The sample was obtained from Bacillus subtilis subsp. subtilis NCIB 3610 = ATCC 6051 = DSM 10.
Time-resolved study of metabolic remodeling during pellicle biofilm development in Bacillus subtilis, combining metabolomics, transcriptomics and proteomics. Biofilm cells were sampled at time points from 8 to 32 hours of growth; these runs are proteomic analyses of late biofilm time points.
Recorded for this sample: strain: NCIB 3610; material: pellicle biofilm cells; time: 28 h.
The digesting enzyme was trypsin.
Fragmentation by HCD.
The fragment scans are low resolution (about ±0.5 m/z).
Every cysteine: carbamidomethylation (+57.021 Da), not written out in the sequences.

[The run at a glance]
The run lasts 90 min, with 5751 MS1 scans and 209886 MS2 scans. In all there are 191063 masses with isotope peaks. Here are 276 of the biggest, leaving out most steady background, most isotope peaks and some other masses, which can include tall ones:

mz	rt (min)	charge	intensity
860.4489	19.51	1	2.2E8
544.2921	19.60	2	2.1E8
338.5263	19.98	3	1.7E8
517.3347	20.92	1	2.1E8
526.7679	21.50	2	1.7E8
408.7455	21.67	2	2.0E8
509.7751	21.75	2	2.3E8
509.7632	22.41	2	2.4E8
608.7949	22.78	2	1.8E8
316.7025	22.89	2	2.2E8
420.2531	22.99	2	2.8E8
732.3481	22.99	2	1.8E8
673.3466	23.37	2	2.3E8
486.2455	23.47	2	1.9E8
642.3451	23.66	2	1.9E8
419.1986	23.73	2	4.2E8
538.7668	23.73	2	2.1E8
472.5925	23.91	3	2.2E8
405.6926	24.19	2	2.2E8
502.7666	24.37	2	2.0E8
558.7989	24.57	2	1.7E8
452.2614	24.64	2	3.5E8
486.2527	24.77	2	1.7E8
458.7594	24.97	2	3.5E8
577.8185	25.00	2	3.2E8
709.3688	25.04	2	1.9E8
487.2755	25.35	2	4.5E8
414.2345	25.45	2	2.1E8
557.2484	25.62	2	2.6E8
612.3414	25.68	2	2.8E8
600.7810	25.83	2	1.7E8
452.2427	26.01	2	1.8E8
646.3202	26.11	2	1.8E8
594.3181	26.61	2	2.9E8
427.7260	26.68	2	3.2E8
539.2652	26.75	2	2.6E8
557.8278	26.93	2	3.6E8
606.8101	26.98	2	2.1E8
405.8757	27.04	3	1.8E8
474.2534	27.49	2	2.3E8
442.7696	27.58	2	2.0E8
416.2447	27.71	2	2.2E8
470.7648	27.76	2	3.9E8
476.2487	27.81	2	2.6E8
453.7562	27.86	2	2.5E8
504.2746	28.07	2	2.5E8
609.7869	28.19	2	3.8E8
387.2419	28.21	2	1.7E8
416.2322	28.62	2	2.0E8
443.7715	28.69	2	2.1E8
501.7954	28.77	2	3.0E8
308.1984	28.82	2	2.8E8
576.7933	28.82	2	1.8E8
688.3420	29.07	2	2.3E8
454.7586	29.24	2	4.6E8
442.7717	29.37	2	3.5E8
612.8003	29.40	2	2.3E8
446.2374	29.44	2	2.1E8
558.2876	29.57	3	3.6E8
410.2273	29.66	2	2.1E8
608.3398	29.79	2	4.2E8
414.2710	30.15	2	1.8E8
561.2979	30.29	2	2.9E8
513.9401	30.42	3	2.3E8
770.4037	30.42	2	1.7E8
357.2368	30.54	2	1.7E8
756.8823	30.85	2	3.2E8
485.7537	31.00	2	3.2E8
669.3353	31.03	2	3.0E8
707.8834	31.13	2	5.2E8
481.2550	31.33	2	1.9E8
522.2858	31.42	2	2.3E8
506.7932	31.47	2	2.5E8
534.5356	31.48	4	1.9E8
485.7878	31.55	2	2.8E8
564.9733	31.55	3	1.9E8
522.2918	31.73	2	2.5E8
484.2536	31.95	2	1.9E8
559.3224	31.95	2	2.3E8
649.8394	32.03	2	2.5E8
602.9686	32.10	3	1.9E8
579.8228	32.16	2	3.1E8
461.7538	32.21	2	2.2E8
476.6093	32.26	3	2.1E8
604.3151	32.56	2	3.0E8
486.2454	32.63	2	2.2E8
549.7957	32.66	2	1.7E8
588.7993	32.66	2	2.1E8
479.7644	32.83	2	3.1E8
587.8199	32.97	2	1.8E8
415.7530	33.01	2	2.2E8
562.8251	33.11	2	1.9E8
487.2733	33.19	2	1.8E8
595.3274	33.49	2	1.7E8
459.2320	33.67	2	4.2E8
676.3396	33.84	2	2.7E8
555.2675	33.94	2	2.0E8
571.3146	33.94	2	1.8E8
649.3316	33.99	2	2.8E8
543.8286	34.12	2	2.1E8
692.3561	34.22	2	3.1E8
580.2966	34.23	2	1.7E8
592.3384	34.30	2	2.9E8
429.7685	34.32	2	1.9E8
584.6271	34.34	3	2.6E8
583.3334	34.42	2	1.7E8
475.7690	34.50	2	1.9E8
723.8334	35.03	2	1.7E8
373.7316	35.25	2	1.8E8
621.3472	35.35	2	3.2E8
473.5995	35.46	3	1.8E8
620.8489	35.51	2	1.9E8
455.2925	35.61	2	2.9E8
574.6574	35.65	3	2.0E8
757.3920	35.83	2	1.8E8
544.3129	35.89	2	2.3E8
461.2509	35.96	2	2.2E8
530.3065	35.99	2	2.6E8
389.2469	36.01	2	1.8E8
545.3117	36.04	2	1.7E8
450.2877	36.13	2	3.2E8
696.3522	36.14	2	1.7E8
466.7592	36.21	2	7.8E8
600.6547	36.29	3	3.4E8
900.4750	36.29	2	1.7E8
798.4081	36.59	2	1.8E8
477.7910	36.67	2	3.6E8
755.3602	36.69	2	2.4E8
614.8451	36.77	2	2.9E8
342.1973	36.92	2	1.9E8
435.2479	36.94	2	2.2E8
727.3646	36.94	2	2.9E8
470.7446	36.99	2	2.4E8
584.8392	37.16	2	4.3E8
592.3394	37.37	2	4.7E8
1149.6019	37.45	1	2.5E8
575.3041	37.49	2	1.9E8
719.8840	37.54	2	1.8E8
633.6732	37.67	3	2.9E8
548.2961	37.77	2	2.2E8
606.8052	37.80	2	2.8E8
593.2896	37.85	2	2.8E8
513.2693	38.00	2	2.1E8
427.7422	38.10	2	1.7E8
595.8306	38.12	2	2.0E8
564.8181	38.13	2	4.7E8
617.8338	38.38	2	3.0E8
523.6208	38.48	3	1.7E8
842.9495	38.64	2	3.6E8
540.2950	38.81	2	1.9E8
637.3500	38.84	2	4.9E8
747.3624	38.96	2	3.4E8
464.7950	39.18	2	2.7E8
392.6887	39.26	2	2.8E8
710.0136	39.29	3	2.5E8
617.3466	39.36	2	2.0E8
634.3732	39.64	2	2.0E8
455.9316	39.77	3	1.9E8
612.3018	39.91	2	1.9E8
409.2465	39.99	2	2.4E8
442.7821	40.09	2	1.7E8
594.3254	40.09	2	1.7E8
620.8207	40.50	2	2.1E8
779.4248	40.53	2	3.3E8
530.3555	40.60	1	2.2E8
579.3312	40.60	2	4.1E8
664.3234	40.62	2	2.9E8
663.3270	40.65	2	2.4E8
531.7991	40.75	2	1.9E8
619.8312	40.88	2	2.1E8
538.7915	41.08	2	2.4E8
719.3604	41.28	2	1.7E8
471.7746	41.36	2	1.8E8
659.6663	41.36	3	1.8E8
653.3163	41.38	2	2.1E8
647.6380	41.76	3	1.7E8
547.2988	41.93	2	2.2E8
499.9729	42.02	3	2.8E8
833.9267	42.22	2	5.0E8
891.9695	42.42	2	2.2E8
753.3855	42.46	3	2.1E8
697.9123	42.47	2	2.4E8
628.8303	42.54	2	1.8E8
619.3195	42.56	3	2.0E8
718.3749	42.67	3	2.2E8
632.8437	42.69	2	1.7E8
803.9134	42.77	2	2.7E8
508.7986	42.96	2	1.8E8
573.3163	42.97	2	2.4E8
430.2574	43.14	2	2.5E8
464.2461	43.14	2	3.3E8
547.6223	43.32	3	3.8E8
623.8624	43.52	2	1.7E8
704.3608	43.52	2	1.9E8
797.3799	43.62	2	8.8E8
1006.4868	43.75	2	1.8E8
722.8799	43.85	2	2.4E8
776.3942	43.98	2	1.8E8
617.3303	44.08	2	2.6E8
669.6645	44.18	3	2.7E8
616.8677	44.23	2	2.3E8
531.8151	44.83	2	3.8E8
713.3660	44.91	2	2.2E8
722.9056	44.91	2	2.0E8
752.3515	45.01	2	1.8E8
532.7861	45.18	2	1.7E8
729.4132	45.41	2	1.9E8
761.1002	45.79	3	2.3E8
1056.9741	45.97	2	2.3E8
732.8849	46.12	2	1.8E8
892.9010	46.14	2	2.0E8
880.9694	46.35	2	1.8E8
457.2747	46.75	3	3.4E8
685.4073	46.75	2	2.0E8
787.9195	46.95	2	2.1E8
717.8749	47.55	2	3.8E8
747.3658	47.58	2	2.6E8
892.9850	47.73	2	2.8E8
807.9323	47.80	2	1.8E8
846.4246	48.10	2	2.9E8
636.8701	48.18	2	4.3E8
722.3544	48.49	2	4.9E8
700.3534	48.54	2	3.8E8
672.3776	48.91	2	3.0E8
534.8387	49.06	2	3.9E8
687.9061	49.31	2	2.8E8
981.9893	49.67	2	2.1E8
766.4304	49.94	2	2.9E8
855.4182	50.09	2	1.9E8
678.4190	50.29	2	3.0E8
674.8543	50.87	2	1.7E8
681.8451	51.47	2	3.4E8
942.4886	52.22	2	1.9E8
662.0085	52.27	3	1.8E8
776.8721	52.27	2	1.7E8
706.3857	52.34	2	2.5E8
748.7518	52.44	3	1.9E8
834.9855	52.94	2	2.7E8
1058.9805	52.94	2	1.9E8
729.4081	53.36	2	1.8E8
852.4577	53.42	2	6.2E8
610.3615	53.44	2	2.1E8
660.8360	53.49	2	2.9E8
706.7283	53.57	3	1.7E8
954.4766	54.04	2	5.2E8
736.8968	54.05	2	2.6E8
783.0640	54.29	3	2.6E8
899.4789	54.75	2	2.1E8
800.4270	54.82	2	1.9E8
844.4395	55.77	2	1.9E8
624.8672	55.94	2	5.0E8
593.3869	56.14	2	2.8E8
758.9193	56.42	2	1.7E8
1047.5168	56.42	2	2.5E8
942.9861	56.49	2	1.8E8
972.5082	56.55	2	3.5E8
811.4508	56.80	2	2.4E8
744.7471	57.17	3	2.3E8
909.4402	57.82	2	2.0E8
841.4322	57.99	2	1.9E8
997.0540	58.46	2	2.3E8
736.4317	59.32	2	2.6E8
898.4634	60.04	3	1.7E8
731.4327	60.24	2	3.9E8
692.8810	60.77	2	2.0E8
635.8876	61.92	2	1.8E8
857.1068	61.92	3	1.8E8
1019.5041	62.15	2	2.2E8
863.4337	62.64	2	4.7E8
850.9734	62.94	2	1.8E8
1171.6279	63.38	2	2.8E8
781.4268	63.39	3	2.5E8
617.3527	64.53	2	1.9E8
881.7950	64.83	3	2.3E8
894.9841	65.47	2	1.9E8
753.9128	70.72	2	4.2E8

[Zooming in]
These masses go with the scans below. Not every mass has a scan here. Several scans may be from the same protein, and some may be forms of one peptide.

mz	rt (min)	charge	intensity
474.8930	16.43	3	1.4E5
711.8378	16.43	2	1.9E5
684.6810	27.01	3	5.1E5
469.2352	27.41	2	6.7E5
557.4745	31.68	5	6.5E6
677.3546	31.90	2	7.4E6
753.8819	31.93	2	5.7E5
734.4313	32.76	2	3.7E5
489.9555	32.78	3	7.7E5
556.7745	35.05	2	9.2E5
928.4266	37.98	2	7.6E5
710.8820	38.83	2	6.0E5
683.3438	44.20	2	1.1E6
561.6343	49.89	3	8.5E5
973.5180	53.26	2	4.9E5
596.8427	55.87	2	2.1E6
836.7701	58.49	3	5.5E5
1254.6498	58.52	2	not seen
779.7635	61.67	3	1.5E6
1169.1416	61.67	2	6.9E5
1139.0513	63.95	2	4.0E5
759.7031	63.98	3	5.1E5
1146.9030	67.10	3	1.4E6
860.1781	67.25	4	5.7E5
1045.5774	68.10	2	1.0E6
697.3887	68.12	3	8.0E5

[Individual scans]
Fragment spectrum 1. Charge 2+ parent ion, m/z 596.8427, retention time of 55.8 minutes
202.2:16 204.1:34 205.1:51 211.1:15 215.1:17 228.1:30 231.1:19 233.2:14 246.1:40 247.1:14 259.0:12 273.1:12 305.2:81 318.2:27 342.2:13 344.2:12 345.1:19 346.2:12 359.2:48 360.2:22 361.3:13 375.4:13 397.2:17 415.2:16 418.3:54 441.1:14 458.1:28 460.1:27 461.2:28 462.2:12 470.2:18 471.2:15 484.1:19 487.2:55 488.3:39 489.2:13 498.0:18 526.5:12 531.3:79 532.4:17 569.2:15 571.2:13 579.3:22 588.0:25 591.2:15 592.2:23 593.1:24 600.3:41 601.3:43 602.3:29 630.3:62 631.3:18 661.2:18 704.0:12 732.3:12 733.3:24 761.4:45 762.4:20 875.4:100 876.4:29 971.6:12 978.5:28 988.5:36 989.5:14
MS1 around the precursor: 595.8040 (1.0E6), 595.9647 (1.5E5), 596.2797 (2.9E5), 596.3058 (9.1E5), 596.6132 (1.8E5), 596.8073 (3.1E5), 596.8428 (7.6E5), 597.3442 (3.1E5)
Best candidate: GFLNMVLITGK, firm
Source protein: Assimilatory nitrate reductase catalytic subunit (nasC, P42434)
Peak labels: 204.1 -> y2; 305.2 -> y3; 418.3 -> y4; 531.3 -> y5; 630.3 -> y6; 761.4 -> y7; 875.4 -> y8; 988.5 -> y9; 205.1 -> b2; 318.2 -> b3; 415.2 -> b4-NH3; 971.6 -> b9-H2O or y9-NH3; 588.0 -> precursor-H2O^2; 532.4 -> y5 iso1; 631.3 -> y6 iso1; 762.4 -> y7 iso1; 876.4 -> y8 iso1

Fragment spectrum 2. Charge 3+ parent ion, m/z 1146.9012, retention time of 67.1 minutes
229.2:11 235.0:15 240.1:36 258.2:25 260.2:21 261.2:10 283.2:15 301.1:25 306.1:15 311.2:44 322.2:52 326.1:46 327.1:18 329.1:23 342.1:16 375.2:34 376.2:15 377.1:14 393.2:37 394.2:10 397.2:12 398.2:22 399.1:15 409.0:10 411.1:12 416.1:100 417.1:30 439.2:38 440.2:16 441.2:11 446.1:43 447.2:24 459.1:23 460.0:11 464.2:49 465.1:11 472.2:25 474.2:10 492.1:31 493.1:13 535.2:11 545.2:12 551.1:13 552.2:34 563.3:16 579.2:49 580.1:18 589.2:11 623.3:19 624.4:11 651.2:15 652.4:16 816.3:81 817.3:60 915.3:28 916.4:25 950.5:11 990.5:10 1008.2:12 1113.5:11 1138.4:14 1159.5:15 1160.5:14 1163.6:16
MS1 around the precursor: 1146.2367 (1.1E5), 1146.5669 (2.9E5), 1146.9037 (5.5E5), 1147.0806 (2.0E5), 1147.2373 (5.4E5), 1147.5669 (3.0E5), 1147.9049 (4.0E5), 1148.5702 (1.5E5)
Best candidate: AVSAYAPIDLLVNNAGTAYGGFIEDVPMEHFR isolated at M+1, fair; or AVSAYAPIDLLVNN(deam)AGTAYGGFIEDVPMEHFR, speculative; or AVSAYAPIDLLVN(deam)NAGTAYGGFIEDVPMEHFR, speculative
A deamidated peptide is hard to tell from a heavier isotope of the unmodified one.
Source protein: Uncharacterized oxidoreductase YusZ (yusZ, P37959)
Peak labels (best match): 322.2 -> y2; 459.1 -> y3; 816.3 -> y6; 915.3 -> y7; 1159.5 -> y9; 258.2 -> b3; 329.1 -> b4; 492.1 -> b5; 563.3 -> b6; 240.1 -> b3-H2O; 311.2 -> b4-H2O; 474.2 -> b5-H2O; 545.2 -> b6-H2O; 493.1 -> b5 iso1

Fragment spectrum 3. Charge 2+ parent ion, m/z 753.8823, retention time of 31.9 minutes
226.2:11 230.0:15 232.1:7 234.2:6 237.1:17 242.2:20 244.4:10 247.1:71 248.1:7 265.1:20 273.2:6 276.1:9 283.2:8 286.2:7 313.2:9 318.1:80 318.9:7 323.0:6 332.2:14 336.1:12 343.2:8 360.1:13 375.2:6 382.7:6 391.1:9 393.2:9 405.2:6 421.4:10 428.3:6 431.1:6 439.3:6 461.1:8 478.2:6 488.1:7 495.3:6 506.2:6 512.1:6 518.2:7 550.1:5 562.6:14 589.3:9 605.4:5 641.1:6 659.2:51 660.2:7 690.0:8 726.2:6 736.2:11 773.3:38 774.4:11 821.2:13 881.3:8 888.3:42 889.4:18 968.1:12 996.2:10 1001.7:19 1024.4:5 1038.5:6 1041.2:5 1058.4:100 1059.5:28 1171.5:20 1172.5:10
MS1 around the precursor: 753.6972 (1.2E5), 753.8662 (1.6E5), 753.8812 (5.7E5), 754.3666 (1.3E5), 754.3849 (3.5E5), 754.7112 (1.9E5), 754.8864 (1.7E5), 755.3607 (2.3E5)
Best candidate: YTAIGIDNPTTQGR, firm
Source protein: Assimilatory nitrate reductase catalytic subunit (nasC, P42434)
Peak labels: 232.1 -> y2; 360.1 -> y3; 461.1 -> y4; 659.2 -> y6; 773.3 -> y7; 888.3 -> y8; 1058.4 -> y10; 1171.5 -> y11; 265.1 -> b2; 336.1 -> b3; 506.2 -> b5; 343.2 -> y3-NH3; 247.1 -> b2-H2O; 318.1 -> b3-H2O; 431.1 -> b4-H2O; 488.1 -> b5-H2O; 237.1 -> a2; 478.2 -> a5; 660.2 -> y6 iso1; 774.4 -> y7 iso1; 889.4 -> y8 iso1; 1059.5 -> y10 iso1; 1172.5 -> y11 iso1

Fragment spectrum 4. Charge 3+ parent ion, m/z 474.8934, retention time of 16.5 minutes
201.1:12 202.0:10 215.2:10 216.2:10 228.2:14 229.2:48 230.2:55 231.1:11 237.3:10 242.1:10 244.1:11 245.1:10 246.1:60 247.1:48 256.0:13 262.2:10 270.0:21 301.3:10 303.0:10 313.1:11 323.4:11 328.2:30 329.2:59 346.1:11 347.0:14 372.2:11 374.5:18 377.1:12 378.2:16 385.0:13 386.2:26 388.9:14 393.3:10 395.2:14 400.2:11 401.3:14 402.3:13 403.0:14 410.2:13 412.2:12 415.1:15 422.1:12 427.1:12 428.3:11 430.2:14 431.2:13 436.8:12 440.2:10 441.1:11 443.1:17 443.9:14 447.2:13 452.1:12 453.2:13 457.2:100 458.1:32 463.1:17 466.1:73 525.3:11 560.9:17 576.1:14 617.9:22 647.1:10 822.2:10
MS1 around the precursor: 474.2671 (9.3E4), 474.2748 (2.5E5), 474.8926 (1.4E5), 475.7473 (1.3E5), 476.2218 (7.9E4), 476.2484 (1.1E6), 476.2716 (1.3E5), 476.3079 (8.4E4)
Best candidate: GMNAHQHALNSSR, firm
Source protein: Assimilatory nitrate reductase catalytic subunit (nasC, P42434)
Peak labels: 463.1 -> y4; 576.1 -> y5; 647.1 -> y6; 457.2 -> y8^2; 525.3 -> y9^2; 560.9 -> y10^2; 617.9 -> y11^2; 303.0 -> b3; 262.2 -> y2 or y7^3

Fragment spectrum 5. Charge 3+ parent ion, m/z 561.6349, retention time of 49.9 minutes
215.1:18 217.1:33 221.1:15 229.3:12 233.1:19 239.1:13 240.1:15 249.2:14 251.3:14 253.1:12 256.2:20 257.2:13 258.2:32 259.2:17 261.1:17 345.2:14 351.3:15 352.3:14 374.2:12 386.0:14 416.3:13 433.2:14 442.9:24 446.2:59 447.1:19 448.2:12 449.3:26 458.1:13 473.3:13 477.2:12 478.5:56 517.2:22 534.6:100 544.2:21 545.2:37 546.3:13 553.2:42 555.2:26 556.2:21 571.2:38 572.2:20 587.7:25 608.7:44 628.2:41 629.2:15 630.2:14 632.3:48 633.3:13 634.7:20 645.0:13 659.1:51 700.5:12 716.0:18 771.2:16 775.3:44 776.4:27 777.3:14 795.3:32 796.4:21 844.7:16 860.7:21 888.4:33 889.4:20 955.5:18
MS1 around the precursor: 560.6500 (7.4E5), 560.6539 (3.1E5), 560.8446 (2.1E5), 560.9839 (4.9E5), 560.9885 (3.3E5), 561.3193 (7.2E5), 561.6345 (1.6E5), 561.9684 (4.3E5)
Best candidate: unidentified

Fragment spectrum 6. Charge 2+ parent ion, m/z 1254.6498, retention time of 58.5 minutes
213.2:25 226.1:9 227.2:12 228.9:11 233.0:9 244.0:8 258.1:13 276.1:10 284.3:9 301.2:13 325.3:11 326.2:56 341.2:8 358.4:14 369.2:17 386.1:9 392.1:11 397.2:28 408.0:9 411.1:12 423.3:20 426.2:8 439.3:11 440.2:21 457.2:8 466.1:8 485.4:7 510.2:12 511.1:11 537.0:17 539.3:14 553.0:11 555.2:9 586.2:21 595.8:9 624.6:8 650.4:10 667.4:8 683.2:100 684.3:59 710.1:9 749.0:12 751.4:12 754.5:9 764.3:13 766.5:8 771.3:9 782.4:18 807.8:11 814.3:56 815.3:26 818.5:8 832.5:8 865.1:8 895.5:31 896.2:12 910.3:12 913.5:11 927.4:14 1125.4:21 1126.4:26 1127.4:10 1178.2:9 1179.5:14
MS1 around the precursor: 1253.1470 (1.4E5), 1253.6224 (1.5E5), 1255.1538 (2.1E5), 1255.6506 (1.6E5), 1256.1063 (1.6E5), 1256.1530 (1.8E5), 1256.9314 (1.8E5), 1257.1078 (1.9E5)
Best candidate: VIILAGTNIAECQPTIMPYFEK, firm
Source protein: Assimilatory nitrate reductase catalytic subunit (nasC, P42434)
Peak labels: 276.1 -> y2; 423.3 -> y3; 586.2 -> y4; 683.2 -> y5; 814.3 -> y6; 927.4 -> y7; 1125.4 -> y9; 213.2 -> b2; 326.2 -> b3; 439.3 -> b4; 510.2 -> b5; 782.4 -> b8; 895.5 -> b9; 258.1 -> y2-H2O; 910.3 -> y7-NH3; 650.4 -> b7-H2O; 764.3 -> b8-H2O; 539.3 -> a6; 754.5 -> a8; 815.3 -> y6 iso1

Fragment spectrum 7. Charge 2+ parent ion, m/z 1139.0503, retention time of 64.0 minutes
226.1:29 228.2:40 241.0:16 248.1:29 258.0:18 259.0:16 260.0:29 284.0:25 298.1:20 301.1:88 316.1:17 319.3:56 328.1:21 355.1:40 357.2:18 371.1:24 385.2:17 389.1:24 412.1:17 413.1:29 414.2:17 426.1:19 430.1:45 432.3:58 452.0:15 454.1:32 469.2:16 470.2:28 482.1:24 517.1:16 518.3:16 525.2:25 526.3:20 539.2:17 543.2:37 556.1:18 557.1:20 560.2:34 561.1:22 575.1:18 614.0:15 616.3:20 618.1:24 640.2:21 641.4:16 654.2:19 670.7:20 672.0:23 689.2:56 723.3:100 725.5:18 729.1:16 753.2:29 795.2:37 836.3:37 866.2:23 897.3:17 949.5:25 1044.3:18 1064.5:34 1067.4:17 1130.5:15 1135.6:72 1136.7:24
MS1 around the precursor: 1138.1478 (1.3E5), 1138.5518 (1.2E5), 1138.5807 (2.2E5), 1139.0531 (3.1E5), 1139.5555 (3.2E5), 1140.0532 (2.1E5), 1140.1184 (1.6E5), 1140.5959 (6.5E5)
Best candidate: NGEESGDPQEVADLIYQLATK, firm
Source protein: Uncharacterized oxidoreductase YusZ (yusZ, P37959)
Peak labels: 248.1 -> y2; 319.3 -> y3; 432.3 -> y4; 560.2 -> y5; 723.3 -> y6; 836.3 -> y7; 949.5 -> y8; 1064.5 -> y9; 1135.6 -> y10; 795.2 -> y14^2; 301.1 -> b3; 430.1 -> b4; 517.1 -> b5; 689.2 -> b7; 284.0 -> b3-NH3; 412.1 -> b4-H2O; 413.1 -> b4-NH3; 556.1 -> b6-H2O; 557.1 -> b6-NH3; 672.0 -> b7-NH3; 897.3 -> b9-NH3; 1136.7 -> y10 iso1

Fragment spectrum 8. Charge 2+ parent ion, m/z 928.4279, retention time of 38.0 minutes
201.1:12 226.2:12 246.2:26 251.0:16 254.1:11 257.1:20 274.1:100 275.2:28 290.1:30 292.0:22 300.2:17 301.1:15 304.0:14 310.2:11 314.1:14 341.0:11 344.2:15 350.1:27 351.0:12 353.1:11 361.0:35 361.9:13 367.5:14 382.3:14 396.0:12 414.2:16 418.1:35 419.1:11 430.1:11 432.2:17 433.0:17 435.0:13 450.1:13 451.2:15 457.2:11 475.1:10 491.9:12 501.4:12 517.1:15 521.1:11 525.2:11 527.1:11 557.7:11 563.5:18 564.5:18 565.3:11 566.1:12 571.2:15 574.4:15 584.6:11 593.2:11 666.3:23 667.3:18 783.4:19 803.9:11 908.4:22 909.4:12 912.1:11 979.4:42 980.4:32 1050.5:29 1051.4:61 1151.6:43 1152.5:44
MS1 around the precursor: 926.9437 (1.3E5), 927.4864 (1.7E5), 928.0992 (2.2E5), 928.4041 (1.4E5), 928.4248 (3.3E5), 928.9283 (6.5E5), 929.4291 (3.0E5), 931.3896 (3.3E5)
Best candidate: LCMSAAATAANQTFGADR, firm
Source protein: Assimilatory nitrate reductase catalytic subunit (nasC, P42434)
Peak labels: 290.1 -> y2; 361.0 -> y3; 418.1 -> y4; 565.3 -> y5; 666.3 -> y6; 908.4 -> y8; 979.4 -> y9; 1050.5 -> y10; 1151.6 -> y11; 274.1 -> b2; 246.2 -> a2; 419.1 -> y4 iso1; 909.4 -> y8 iso1; 980.4 -> y9 iso1

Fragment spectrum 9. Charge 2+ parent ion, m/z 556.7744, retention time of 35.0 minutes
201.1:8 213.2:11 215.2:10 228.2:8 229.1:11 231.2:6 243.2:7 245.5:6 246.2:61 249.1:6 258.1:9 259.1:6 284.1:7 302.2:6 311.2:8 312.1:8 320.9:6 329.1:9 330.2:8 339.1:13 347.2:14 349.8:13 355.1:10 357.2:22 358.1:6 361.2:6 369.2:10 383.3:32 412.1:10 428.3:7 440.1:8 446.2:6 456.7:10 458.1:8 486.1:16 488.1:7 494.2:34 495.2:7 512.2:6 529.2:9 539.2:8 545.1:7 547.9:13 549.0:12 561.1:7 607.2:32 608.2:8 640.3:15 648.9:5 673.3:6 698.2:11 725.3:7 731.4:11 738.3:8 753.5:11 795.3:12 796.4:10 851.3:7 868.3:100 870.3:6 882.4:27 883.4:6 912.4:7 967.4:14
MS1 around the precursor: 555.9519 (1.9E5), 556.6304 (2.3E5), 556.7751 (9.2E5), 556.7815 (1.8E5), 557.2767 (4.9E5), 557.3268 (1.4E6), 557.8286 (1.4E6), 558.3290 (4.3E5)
Best candidate: ETSGMLFTAR, firm
Source protein: Assimilatory nitrate reductase catalytic subunit (nasC, P42434)
Peak labels: 246.2 -> y2; 347.2 -> y3; 494.2 -> y4; 607.2 -> y5; 738.3 -> y6; 795.3 -> y7; 882.4 -> y8; 231.2 -> b2; 229.1 -> y2-NH3; 329.1 -> y3-H2O; 213.2 -> b2-H2O; 357.2 -> b4-H2O; 488.1 -> b5-H2O; 547.9 -> precursor-H2O^2; 358.1 -> b4-H2O iso1; 495.2 -> y4 iso1; 608.2 -> y5 iso1; 883.4 -> y8 iso1

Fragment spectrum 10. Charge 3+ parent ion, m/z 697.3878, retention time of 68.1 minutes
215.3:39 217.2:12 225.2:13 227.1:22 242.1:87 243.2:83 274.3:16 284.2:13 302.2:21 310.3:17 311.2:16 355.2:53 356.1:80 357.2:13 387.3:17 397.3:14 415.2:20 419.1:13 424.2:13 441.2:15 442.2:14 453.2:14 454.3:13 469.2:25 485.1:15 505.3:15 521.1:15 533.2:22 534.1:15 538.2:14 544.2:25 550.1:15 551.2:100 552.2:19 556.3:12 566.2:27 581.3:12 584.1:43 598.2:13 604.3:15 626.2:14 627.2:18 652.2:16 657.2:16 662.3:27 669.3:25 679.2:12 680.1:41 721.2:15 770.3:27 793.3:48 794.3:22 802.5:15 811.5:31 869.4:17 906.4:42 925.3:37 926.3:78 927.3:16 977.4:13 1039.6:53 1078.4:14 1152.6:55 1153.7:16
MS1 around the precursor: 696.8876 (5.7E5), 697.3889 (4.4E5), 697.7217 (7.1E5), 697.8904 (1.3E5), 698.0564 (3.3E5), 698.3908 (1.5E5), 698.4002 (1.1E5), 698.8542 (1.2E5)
Best candidate: IELLPFGIETALIEPGSYK, firm
Source protein: Uncharacterized oxidoreductase YusZ (yusZ, P37959)
Peak labels: 551.2 -> y5; 680.1 -> y6; 793.3 -> y7; 906.4 -> y8; 977.4 -> y9; 1078.4 -> y10; 604.3 -> y11^2; 811.5 -> y15^2; 356.1 -> b3; 469.2 -> b4; 566.2 -> b5; 770.3 -> b7; 533.2 -> y5-H2O; 662.3 -> y6-H2O; 802.5 -> y15-H2O^2; 441.2 -> a4; 397.3 -> y3 or y7^2; 357.2 -> b3 iso1; 552.2 -> y5 iso1; 794.3 -> y7 iso1

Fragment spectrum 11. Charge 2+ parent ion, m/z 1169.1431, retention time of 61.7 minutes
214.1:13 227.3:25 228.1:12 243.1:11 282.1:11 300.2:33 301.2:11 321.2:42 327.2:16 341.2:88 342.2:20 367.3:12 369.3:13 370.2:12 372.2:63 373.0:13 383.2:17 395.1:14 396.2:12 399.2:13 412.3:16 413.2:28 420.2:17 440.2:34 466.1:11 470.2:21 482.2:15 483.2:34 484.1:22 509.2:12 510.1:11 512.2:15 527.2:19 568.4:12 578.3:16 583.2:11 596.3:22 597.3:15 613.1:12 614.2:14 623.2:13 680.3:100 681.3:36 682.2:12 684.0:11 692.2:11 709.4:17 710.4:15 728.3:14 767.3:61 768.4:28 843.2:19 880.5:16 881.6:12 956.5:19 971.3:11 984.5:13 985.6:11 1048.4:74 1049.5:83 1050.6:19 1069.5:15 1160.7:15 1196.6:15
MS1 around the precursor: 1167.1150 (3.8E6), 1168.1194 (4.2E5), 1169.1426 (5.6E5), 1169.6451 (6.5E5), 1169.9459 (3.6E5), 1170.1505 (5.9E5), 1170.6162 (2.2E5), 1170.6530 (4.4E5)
Best candidate: IINVSSISGLTGFPALSPYVSSK, firm
Source protein: Uncharacterized oxidoreductase YusZ (yusZ, P37959)
Peak labels: 321.2 -> y3; 420.2 -> y4; 583.2 -> y5; 680.3 -> y6; 767.3 -> y7; 880.5 -> y8; 1048.4 -> y10; 227.3 -> b2; 341.2 -> b3; 440.2 -> b4; 527.2 -> b5; 614.2 -> b6; 984.5 -> b10; 509.2 -> b5-H2O; 596.3 -> b6-H2O; 709.4 -> b7-H2O; 412.3 -> a4; 956.5 -> a10; 681.3 -> y6 iso1; 768.4 -> y7 iso1

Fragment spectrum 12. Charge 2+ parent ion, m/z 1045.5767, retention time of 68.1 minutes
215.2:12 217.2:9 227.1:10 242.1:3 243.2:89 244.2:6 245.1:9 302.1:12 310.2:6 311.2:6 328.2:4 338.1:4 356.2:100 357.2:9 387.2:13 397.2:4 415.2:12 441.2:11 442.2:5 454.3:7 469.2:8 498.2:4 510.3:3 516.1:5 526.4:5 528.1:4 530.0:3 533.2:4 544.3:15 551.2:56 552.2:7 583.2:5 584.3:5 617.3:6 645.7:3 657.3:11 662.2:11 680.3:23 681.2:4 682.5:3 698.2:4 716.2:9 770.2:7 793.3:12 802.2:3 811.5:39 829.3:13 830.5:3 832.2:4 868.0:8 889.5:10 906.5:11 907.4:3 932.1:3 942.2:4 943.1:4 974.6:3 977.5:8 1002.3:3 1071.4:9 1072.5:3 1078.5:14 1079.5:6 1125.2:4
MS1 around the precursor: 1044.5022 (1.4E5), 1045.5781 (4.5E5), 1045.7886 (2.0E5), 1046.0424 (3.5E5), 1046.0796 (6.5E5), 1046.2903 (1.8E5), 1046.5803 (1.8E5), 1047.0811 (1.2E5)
The same neutral mass as scan 10, in a different charge state and at about the same time. Recurring here: scan 10's b4, y5, y6, y7, y8, y9, y10 and y15^2.
Best candidate: IELLPFGIETALIEPGSYK, firm
Source protein: Uncharacterized oxidoreductase YusZ (yusZ, P37959)
Peak labels: 310.2 -> y2; 397.2 -> y3; 454.3 -> y4; 551.2 -> y5; 680.3 -> y6; 793.3 -> y7; 906.5 -> y8; 977.5 -> y9; 1078.5 -> y10; 811.5 -> y15^2; 868.0 -> y16^2; 243.2 -> b2; 356.2 -> b3; 469.2 -> b4; 533.2 -> y5-H2O; 662.2 -> y6-H2O; 889.5 -> y8-NH3; 338.1 -> b3-H2O; 215.2 -> a2; 328.2 -> a3; 441.2 -> a4; 357.2 -> b3 iso1; 552.2 -> y5 iso1; 681.2 -> y6 iso1; 907.4 -> y8 iso1; 1079.5 -> y10 iso1

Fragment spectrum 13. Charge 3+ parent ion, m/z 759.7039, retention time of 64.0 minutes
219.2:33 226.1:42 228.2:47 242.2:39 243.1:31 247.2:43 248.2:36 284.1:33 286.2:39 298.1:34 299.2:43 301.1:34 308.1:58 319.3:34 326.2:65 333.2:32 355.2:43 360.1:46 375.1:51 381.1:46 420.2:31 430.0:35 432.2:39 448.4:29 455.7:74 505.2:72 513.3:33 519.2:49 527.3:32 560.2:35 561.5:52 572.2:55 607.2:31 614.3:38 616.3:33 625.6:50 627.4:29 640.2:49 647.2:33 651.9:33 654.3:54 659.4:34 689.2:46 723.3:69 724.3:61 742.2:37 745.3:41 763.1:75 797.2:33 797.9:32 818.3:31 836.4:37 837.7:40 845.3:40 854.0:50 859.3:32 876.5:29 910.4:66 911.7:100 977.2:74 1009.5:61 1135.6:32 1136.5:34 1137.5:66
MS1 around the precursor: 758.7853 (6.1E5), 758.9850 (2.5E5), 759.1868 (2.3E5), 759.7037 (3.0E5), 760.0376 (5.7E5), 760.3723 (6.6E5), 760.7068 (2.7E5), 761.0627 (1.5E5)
Same neutral mass as scan 7, in a different charge state and at about the same time. Recurring here: scan 7's b4, b7, y3, y4, y5, y6, y7 and y10.
Best candidate: NGEESGDPQEVADLIYQLATK, good
Source protein: Uncharacterized oxidoreductase YusZ (yusZ, P37959)
Peak labels: 319.3 -> y3; 432.2 -> y4; 560.2 -> y5; 723.3 -> y6; 836.4 -> y7; 1135.6 -> y10; 301.1 -> b3; 430.0 -> b4; 689.2 -> b7; 607.2 -> b12^2; 859.3 -> b16^2

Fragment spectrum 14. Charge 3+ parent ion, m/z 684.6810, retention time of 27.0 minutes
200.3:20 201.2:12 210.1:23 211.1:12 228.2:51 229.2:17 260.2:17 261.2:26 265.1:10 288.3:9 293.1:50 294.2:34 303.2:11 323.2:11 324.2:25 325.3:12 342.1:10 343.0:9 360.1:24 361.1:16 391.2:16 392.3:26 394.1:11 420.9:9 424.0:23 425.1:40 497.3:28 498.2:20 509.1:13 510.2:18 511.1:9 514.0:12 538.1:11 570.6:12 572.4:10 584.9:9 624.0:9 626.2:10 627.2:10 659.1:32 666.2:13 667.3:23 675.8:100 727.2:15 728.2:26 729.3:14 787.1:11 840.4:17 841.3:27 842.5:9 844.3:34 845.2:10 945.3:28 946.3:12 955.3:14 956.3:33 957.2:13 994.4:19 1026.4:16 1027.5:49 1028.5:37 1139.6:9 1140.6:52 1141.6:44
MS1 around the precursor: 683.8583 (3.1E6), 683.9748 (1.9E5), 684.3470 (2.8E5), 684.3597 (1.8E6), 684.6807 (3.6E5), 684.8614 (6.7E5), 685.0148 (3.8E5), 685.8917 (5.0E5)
Best candidate: IGKPYSGYGAITGQGNGQGAR, good
Source protein: Assimilatory nitrate reductase catalytic subunit (nasC, P42434)
Peak labels: 303.2 -> y3; 659.1 -> y7; 787.1 -> y8; 394.1 -> y8^2; 844.3 -> y9; 945.3 -> y10; 675.8 -> y14^2; 994.4 -> b10; 228.2 -> y2-H2O; 845.2 -> y9 iso1; 946.3 -> y10 iso1

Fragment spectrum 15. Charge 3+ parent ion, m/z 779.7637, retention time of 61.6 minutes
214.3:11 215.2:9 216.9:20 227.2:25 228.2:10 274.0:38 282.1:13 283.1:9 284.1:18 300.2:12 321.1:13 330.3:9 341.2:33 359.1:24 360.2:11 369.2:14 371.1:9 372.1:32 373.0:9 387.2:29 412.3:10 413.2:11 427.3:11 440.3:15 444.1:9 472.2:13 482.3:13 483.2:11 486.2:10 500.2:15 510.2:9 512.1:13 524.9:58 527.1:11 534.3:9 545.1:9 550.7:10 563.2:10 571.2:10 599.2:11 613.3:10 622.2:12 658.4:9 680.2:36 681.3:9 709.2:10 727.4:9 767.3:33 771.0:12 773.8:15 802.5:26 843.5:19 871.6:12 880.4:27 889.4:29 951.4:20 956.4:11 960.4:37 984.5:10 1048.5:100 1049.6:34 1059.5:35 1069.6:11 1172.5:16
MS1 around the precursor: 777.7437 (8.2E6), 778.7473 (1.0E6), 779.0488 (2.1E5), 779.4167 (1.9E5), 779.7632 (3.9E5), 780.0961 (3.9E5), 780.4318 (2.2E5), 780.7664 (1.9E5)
Same neutral mass as scan 11, at another charge and at about the same time. The peaks in common include that scan's b4, b5, b10, y3, y6, y7, y8 and y10.
Best candidate: IINVSSISGLTGFPALSPYVSSK, firm
Source protein: Uncharacterized oxidoreductase YusZ (yusZ, P37959)
Peak labels: 321.1 -> y3; 680.2 -> y6; 767.3 -> y7; 880.4 -> y8; 951.4 -> y9; 1048.5 -> y10; 524.9 -> y10^2; 227.2 -> b2; 341.2 -> b3; 440.3 -> b4; 527.1 -> b5; 727.4 -> b7; 871.6 -> b9; 984.5 -> b10; 510.2 -> b5-NH3; 773.8 -> precursor-H2O^3; 681.3 -> y6 iso1; 1049.6 -> y10 iso1

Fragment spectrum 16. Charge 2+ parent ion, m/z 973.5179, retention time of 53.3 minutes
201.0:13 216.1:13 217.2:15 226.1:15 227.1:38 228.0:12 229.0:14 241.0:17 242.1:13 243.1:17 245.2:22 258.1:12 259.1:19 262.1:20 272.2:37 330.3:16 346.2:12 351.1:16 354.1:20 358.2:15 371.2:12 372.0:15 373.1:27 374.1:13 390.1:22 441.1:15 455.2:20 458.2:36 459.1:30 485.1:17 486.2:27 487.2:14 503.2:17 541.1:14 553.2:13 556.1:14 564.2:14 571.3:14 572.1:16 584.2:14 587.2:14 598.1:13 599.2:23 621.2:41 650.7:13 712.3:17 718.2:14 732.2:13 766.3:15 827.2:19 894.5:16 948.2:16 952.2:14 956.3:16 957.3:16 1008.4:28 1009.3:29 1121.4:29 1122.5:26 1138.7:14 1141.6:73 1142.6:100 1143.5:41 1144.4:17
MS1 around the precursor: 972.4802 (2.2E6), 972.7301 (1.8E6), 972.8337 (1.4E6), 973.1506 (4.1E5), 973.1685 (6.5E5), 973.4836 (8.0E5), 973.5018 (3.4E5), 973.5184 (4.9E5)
Best candidate: IIIDEQLINEDFIQSR, firm
Source protein: Assimilatory nitrate reductase catalytic subunit (nasC, P42434)
Peak labels: 262.1 -> y2; 390.1 -> y3; 503.2 -> y4; 1008.4 -> y8; 1121.4 -> y9; 227.1 -> b2; 455.2 -> b4; 584.2 -> b5; 712.3 -> b6; 373.1 -> y3-NH3; 485.1 -> y4-H2O; 486.2 -> y4-NH3

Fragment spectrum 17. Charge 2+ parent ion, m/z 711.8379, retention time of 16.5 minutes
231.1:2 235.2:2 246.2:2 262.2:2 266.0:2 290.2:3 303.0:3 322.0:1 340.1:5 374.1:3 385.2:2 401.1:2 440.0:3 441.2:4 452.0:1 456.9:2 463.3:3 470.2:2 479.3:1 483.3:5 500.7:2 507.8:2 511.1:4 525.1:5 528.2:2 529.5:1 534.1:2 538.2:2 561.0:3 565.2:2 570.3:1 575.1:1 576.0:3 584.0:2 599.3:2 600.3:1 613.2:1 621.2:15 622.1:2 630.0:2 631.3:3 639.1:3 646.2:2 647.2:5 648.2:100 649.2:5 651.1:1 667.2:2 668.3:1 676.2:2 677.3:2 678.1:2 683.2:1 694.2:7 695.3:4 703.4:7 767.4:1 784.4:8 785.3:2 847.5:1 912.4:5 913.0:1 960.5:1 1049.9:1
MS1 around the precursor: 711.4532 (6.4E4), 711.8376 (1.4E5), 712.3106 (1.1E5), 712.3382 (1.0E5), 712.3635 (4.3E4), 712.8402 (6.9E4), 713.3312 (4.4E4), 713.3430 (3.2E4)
The same neutral mass as scan 4, in a different charge state and at about the same time. Shared peaks include scan 4's b3, y4 and y6.
Best candidate: GMNAHQHALNSSR, firm
Source protein: Assimilatory nitrate reductase catalytic subunit (nasC, P42434)
Peak labels: 463.3 -> y4; 647.2 -> y6; 784.4 -> y7; 912.4 -> y8; 303.0 -> b3; 374.1 -> b4; 511.1 -> b5; 639.1 -> b6; 621.2 -> b6-H2O; 785.3 -> y7 iso1

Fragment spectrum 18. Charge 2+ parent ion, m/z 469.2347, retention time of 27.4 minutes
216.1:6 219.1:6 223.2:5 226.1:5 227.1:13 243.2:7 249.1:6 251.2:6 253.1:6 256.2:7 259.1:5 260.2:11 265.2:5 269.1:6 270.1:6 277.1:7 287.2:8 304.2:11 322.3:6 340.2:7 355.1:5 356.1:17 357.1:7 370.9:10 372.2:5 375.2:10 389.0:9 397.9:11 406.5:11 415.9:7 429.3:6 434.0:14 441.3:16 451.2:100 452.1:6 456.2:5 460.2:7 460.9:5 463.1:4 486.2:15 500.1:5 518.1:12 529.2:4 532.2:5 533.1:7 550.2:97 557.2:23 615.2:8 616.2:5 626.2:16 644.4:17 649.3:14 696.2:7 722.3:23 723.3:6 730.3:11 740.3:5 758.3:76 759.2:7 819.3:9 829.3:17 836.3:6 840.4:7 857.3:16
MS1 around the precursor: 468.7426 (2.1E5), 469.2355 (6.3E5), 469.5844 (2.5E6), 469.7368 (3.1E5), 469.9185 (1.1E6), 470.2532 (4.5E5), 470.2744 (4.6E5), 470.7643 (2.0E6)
Best candidate: TNGFEELK, good
Source protein: Assimilatory nitrate reductase catalytic subunit (nasC, P42434)
Peak labels: 260.2 -> y2; 389.0 -> y3; 518.1 -> y4; 722.3 -> y6; 836.3 -> y7; 216.1 -> b2; 500.1 -> y4-H2O; 819.3 -> y7-NH3; 532.2 -> b5-NH3; 723.3 -> y6 iso1

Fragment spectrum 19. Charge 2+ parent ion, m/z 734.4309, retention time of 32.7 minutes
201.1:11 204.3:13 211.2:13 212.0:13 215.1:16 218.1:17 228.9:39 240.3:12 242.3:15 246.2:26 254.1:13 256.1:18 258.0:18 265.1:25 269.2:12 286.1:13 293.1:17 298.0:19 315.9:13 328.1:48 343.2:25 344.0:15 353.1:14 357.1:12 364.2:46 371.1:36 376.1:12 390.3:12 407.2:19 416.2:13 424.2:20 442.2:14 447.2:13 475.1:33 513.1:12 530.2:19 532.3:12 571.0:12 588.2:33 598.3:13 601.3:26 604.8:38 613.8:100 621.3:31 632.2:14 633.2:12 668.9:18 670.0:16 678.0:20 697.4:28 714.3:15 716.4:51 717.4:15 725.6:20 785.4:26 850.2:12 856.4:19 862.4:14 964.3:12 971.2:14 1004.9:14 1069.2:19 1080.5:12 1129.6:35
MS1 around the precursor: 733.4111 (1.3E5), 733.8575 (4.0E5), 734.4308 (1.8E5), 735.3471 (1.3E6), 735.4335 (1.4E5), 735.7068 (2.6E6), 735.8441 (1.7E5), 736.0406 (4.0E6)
Best candidate: IKPGTDAALANGLVK, firm
Source protein: Assimilatory nitrate reductase catalytic subunit (nasC, P42434)
Peak labels: 246.2 -> y2; 416.2 -> y4; 530.2 -> y5; 601.3 -> y6; 714.3 -> y7; 785.4 -> y8; 856.4 -> y9; 1129.6 -> y12; 613.8 -> y13^2; 678.0 -> y14^2; 513.1 -> y5-NH3; 697.4 -> y7-NH3; 725.6 -> precursor-H2O^2

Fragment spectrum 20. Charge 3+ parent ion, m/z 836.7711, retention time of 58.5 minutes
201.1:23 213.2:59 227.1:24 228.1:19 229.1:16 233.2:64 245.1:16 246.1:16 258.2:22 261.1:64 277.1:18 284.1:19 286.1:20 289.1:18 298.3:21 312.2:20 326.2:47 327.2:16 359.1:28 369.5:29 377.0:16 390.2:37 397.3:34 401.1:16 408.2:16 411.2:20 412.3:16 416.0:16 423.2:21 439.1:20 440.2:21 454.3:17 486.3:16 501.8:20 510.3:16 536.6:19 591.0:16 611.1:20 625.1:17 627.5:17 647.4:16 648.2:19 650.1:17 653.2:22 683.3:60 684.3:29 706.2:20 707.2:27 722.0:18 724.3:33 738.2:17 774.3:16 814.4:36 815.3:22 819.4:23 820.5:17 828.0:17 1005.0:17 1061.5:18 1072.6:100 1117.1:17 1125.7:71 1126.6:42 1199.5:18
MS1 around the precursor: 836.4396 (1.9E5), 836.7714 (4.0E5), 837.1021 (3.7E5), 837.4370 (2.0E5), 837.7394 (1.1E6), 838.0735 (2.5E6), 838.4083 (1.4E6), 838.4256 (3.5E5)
Same neutral mass as scan 6, at another charge and at about the same time. The peaks in common include that scan's b2, b3, b5, y3, y5, y6 and y9.
Best candidate: VIILAGTNIAECQPTIMPYFEK, good
Source protein: Assimilatory nitrate reductase catalytic subunit (nasC, P42434)
Peak labels: 423.2 -> y3; 683.3 -> y5; 814.4 -> y6; 1125.7 -> y9; 627.5 -> y10^2; 707.2 -> y11^2; 213.2 -> b2; 326.2 -> b3; 510.3 -> b5; 1117.1 -> b20^2; 298.3 -> a3; 684.3 -> y5 iso1; 815.3 -> y6 iso1; 1126.6 -> y9 iso1

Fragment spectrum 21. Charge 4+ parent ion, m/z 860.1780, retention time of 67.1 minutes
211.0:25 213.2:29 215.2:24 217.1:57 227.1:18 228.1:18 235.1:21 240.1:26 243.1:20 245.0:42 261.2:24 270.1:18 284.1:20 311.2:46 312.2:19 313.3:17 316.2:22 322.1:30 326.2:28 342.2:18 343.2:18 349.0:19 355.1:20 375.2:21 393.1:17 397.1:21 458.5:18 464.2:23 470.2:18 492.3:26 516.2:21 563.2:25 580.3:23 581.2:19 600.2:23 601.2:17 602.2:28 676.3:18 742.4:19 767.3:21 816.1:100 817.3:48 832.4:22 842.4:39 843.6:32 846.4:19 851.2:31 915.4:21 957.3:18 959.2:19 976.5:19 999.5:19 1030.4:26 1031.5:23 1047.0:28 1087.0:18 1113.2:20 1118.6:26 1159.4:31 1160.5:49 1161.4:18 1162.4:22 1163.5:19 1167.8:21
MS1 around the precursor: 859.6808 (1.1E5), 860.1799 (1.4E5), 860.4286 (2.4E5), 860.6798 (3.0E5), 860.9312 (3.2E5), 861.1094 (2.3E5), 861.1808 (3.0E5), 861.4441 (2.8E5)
Best candidate: AVSAYAPIDLLVNNAGTAYGGFIEDVPMEHFR, good
Source protein: Uncharacterized oxidoreductase YusZ (yusZ, P37959)
Peak labels: 322.1 -> y2; 915.4 -> y7; 1030.4 -> y8; 1159.4 -> y9; 580.3 -> y9^2; 767.3 -> y13^2; 1113.2 -> y20^2; 1162.4 -> y21^2; 563.2 -> b6; 464.2 -> a5

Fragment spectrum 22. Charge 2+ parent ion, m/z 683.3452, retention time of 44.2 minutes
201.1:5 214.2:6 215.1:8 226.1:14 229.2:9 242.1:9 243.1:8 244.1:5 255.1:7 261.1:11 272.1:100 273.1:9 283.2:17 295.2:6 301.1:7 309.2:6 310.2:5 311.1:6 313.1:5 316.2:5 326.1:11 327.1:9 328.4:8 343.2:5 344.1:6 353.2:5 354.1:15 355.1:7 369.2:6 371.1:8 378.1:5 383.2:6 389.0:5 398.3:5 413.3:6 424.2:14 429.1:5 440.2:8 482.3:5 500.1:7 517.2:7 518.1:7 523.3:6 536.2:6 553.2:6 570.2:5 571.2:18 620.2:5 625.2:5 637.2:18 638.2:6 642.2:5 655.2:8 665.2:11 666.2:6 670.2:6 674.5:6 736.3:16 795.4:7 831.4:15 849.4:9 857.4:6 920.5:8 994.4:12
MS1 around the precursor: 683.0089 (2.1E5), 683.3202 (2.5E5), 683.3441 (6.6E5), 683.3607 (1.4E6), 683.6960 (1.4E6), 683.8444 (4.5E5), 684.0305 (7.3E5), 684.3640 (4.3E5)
Best candidate: ENGAYFIAIDPR, firm
Source protein: Assimilatory nitrate reductase catalytic subunit (nasC, P42434)
Peak labels: 272.1 -> y2; 500.1 -> y4; 571.2 -> y5; 831.4 -> y7; 994.4 -> y8; 301.1 -> b3; 795.4 -> b7; 255.1 -> y2-NH3; 369.2 -> y3-H2O; 226.1 -> b2-H2O; 283.2 -> b3-H2O; 354.1 -> b4-H2O; 517.2 -> b5-H2O; 665.2 -> b6-NH3; 849.4 -> b8-NH3; 344.1 -> a4

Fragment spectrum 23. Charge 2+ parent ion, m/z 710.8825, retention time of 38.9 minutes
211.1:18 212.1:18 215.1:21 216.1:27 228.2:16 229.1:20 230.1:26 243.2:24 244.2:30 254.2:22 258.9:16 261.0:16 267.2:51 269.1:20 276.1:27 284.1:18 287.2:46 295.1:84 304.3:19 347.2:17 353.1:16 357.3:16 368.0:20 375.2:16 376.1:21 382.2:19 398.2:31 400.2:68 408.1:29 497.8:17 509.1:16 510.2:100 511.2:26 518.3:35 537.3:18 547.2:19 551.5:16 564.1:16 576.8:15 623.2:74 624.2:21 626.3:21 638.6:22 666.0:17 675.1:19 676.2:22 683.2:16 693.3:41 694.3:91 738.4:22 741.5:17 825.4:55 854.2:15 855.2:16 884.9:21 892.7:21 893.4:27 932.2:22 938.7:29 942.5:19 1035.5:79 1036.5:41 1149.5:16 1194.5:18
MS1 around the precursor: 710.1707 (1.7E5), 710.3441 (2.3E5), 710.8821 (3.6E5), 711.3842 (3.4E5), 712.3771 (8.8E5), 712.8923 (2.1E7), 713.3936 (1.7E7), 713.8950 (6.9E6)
Best candidate: GLTNPLSDIPHTR, firm
Source protein: Assimilatory nitrate reductase catalytic subunit (nasC, P42434)
Peak labels: 276.1 -> y2; 510.2 -> y4; 623.2 -> y5; 738.4 -> y6; 825.4 -> y7; 938.7 -> y8; 1035.5 -> y9; 518.3 -> y9^2; 1149.5 -> y10; 683.2 -> b7; 893.4 -> b9-H2O; 244.2 -> a3; 511.2 -> y4 iso1; 624.2 -> y5 iso1; 1036.5 -> y9 iso1

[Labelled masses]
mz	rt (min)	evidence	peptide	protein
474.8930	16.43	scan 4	GMNAHQHALNSSR	nasC
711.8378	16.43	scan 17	GMNAHQHALNSSR	nasC
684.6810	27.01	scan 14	IGKPYSGYGAITGQGNGQGAR	nasC
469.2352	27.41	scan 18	TNGFEELK	nasC
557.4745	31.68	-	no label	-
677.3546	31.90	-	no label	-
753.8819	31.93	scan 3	YTAIGIDNPTTQGR	nasC
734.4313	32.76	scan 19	IKPGTDAALANGLVK	nasC
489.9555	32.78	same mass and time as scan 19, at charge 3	IKPGTDAALANGLVK	nasC
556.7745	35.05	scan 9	ETSGMLFTAR	nasC
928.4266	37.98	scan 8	LCMSAAATAANQTFGADR	nasC
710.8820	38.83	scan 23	GLTNPLSDIPHTR	nasC
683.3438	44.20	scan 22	ENGAYFIAIDPR	nasC
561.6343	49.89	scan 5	no label	-
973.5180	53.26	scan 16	IIIDEQLINEDFIQSR	nasC
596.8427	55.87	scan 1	GFLNMVLITGK	nasC
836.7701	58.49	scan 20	VIILAGTNIAECQPTIMPYFEK	nasC
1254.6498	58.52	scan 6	VIILAGTNIAECQPTIMPYFEK	nasC
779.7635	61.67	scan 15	IINVSSISGLTGFPALSPYVSSK	yusZ
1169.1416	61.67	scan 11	IINVSSISGLTGFPALSPYVSSK	yusZ
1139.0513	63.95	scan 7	NGEESGDPQEVADLIYQLATK	yusZ
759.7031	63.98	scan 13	NGEESGDPQEVADLIYQLATK	yusZ
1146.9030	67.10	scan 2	AVSAYAPIDLLVNNAGTAYGGFIEDVPMEHFR isolated at M+1 (uncertain)	yusZ
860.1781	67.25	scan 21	AVSAYAPIDLLVNNAGTAYGGFIEDVPMEHFR	yusZ
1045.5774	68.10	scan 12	IELLPFGIETALIEPGSYK	yusZ
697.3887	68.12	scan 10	IELLPFGIETALIEPGSYK	yusZ

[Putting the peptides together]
- Scans 1, 3, 4, 6, 8, 9, 14, 16, 17, 18, 19, 20, 22 and 23: 12 peptides of Assimilatory nitrate reductase catalytic subunit (nasC, P42434). These scans cover residues 48-61, 66-78, 153-205, 208-219, 233-271, 303-312 and 326-357 of its 710 residues.
- Scans 2, 7, 10, 11, 12, 13, 15 and 21: 4 peptides of Uncharacterized oxidoreductase YusZ (yusZ, P37959). These scans cover residues 74-105, 134-156, 168-186 and 221-241 of its 280 residues.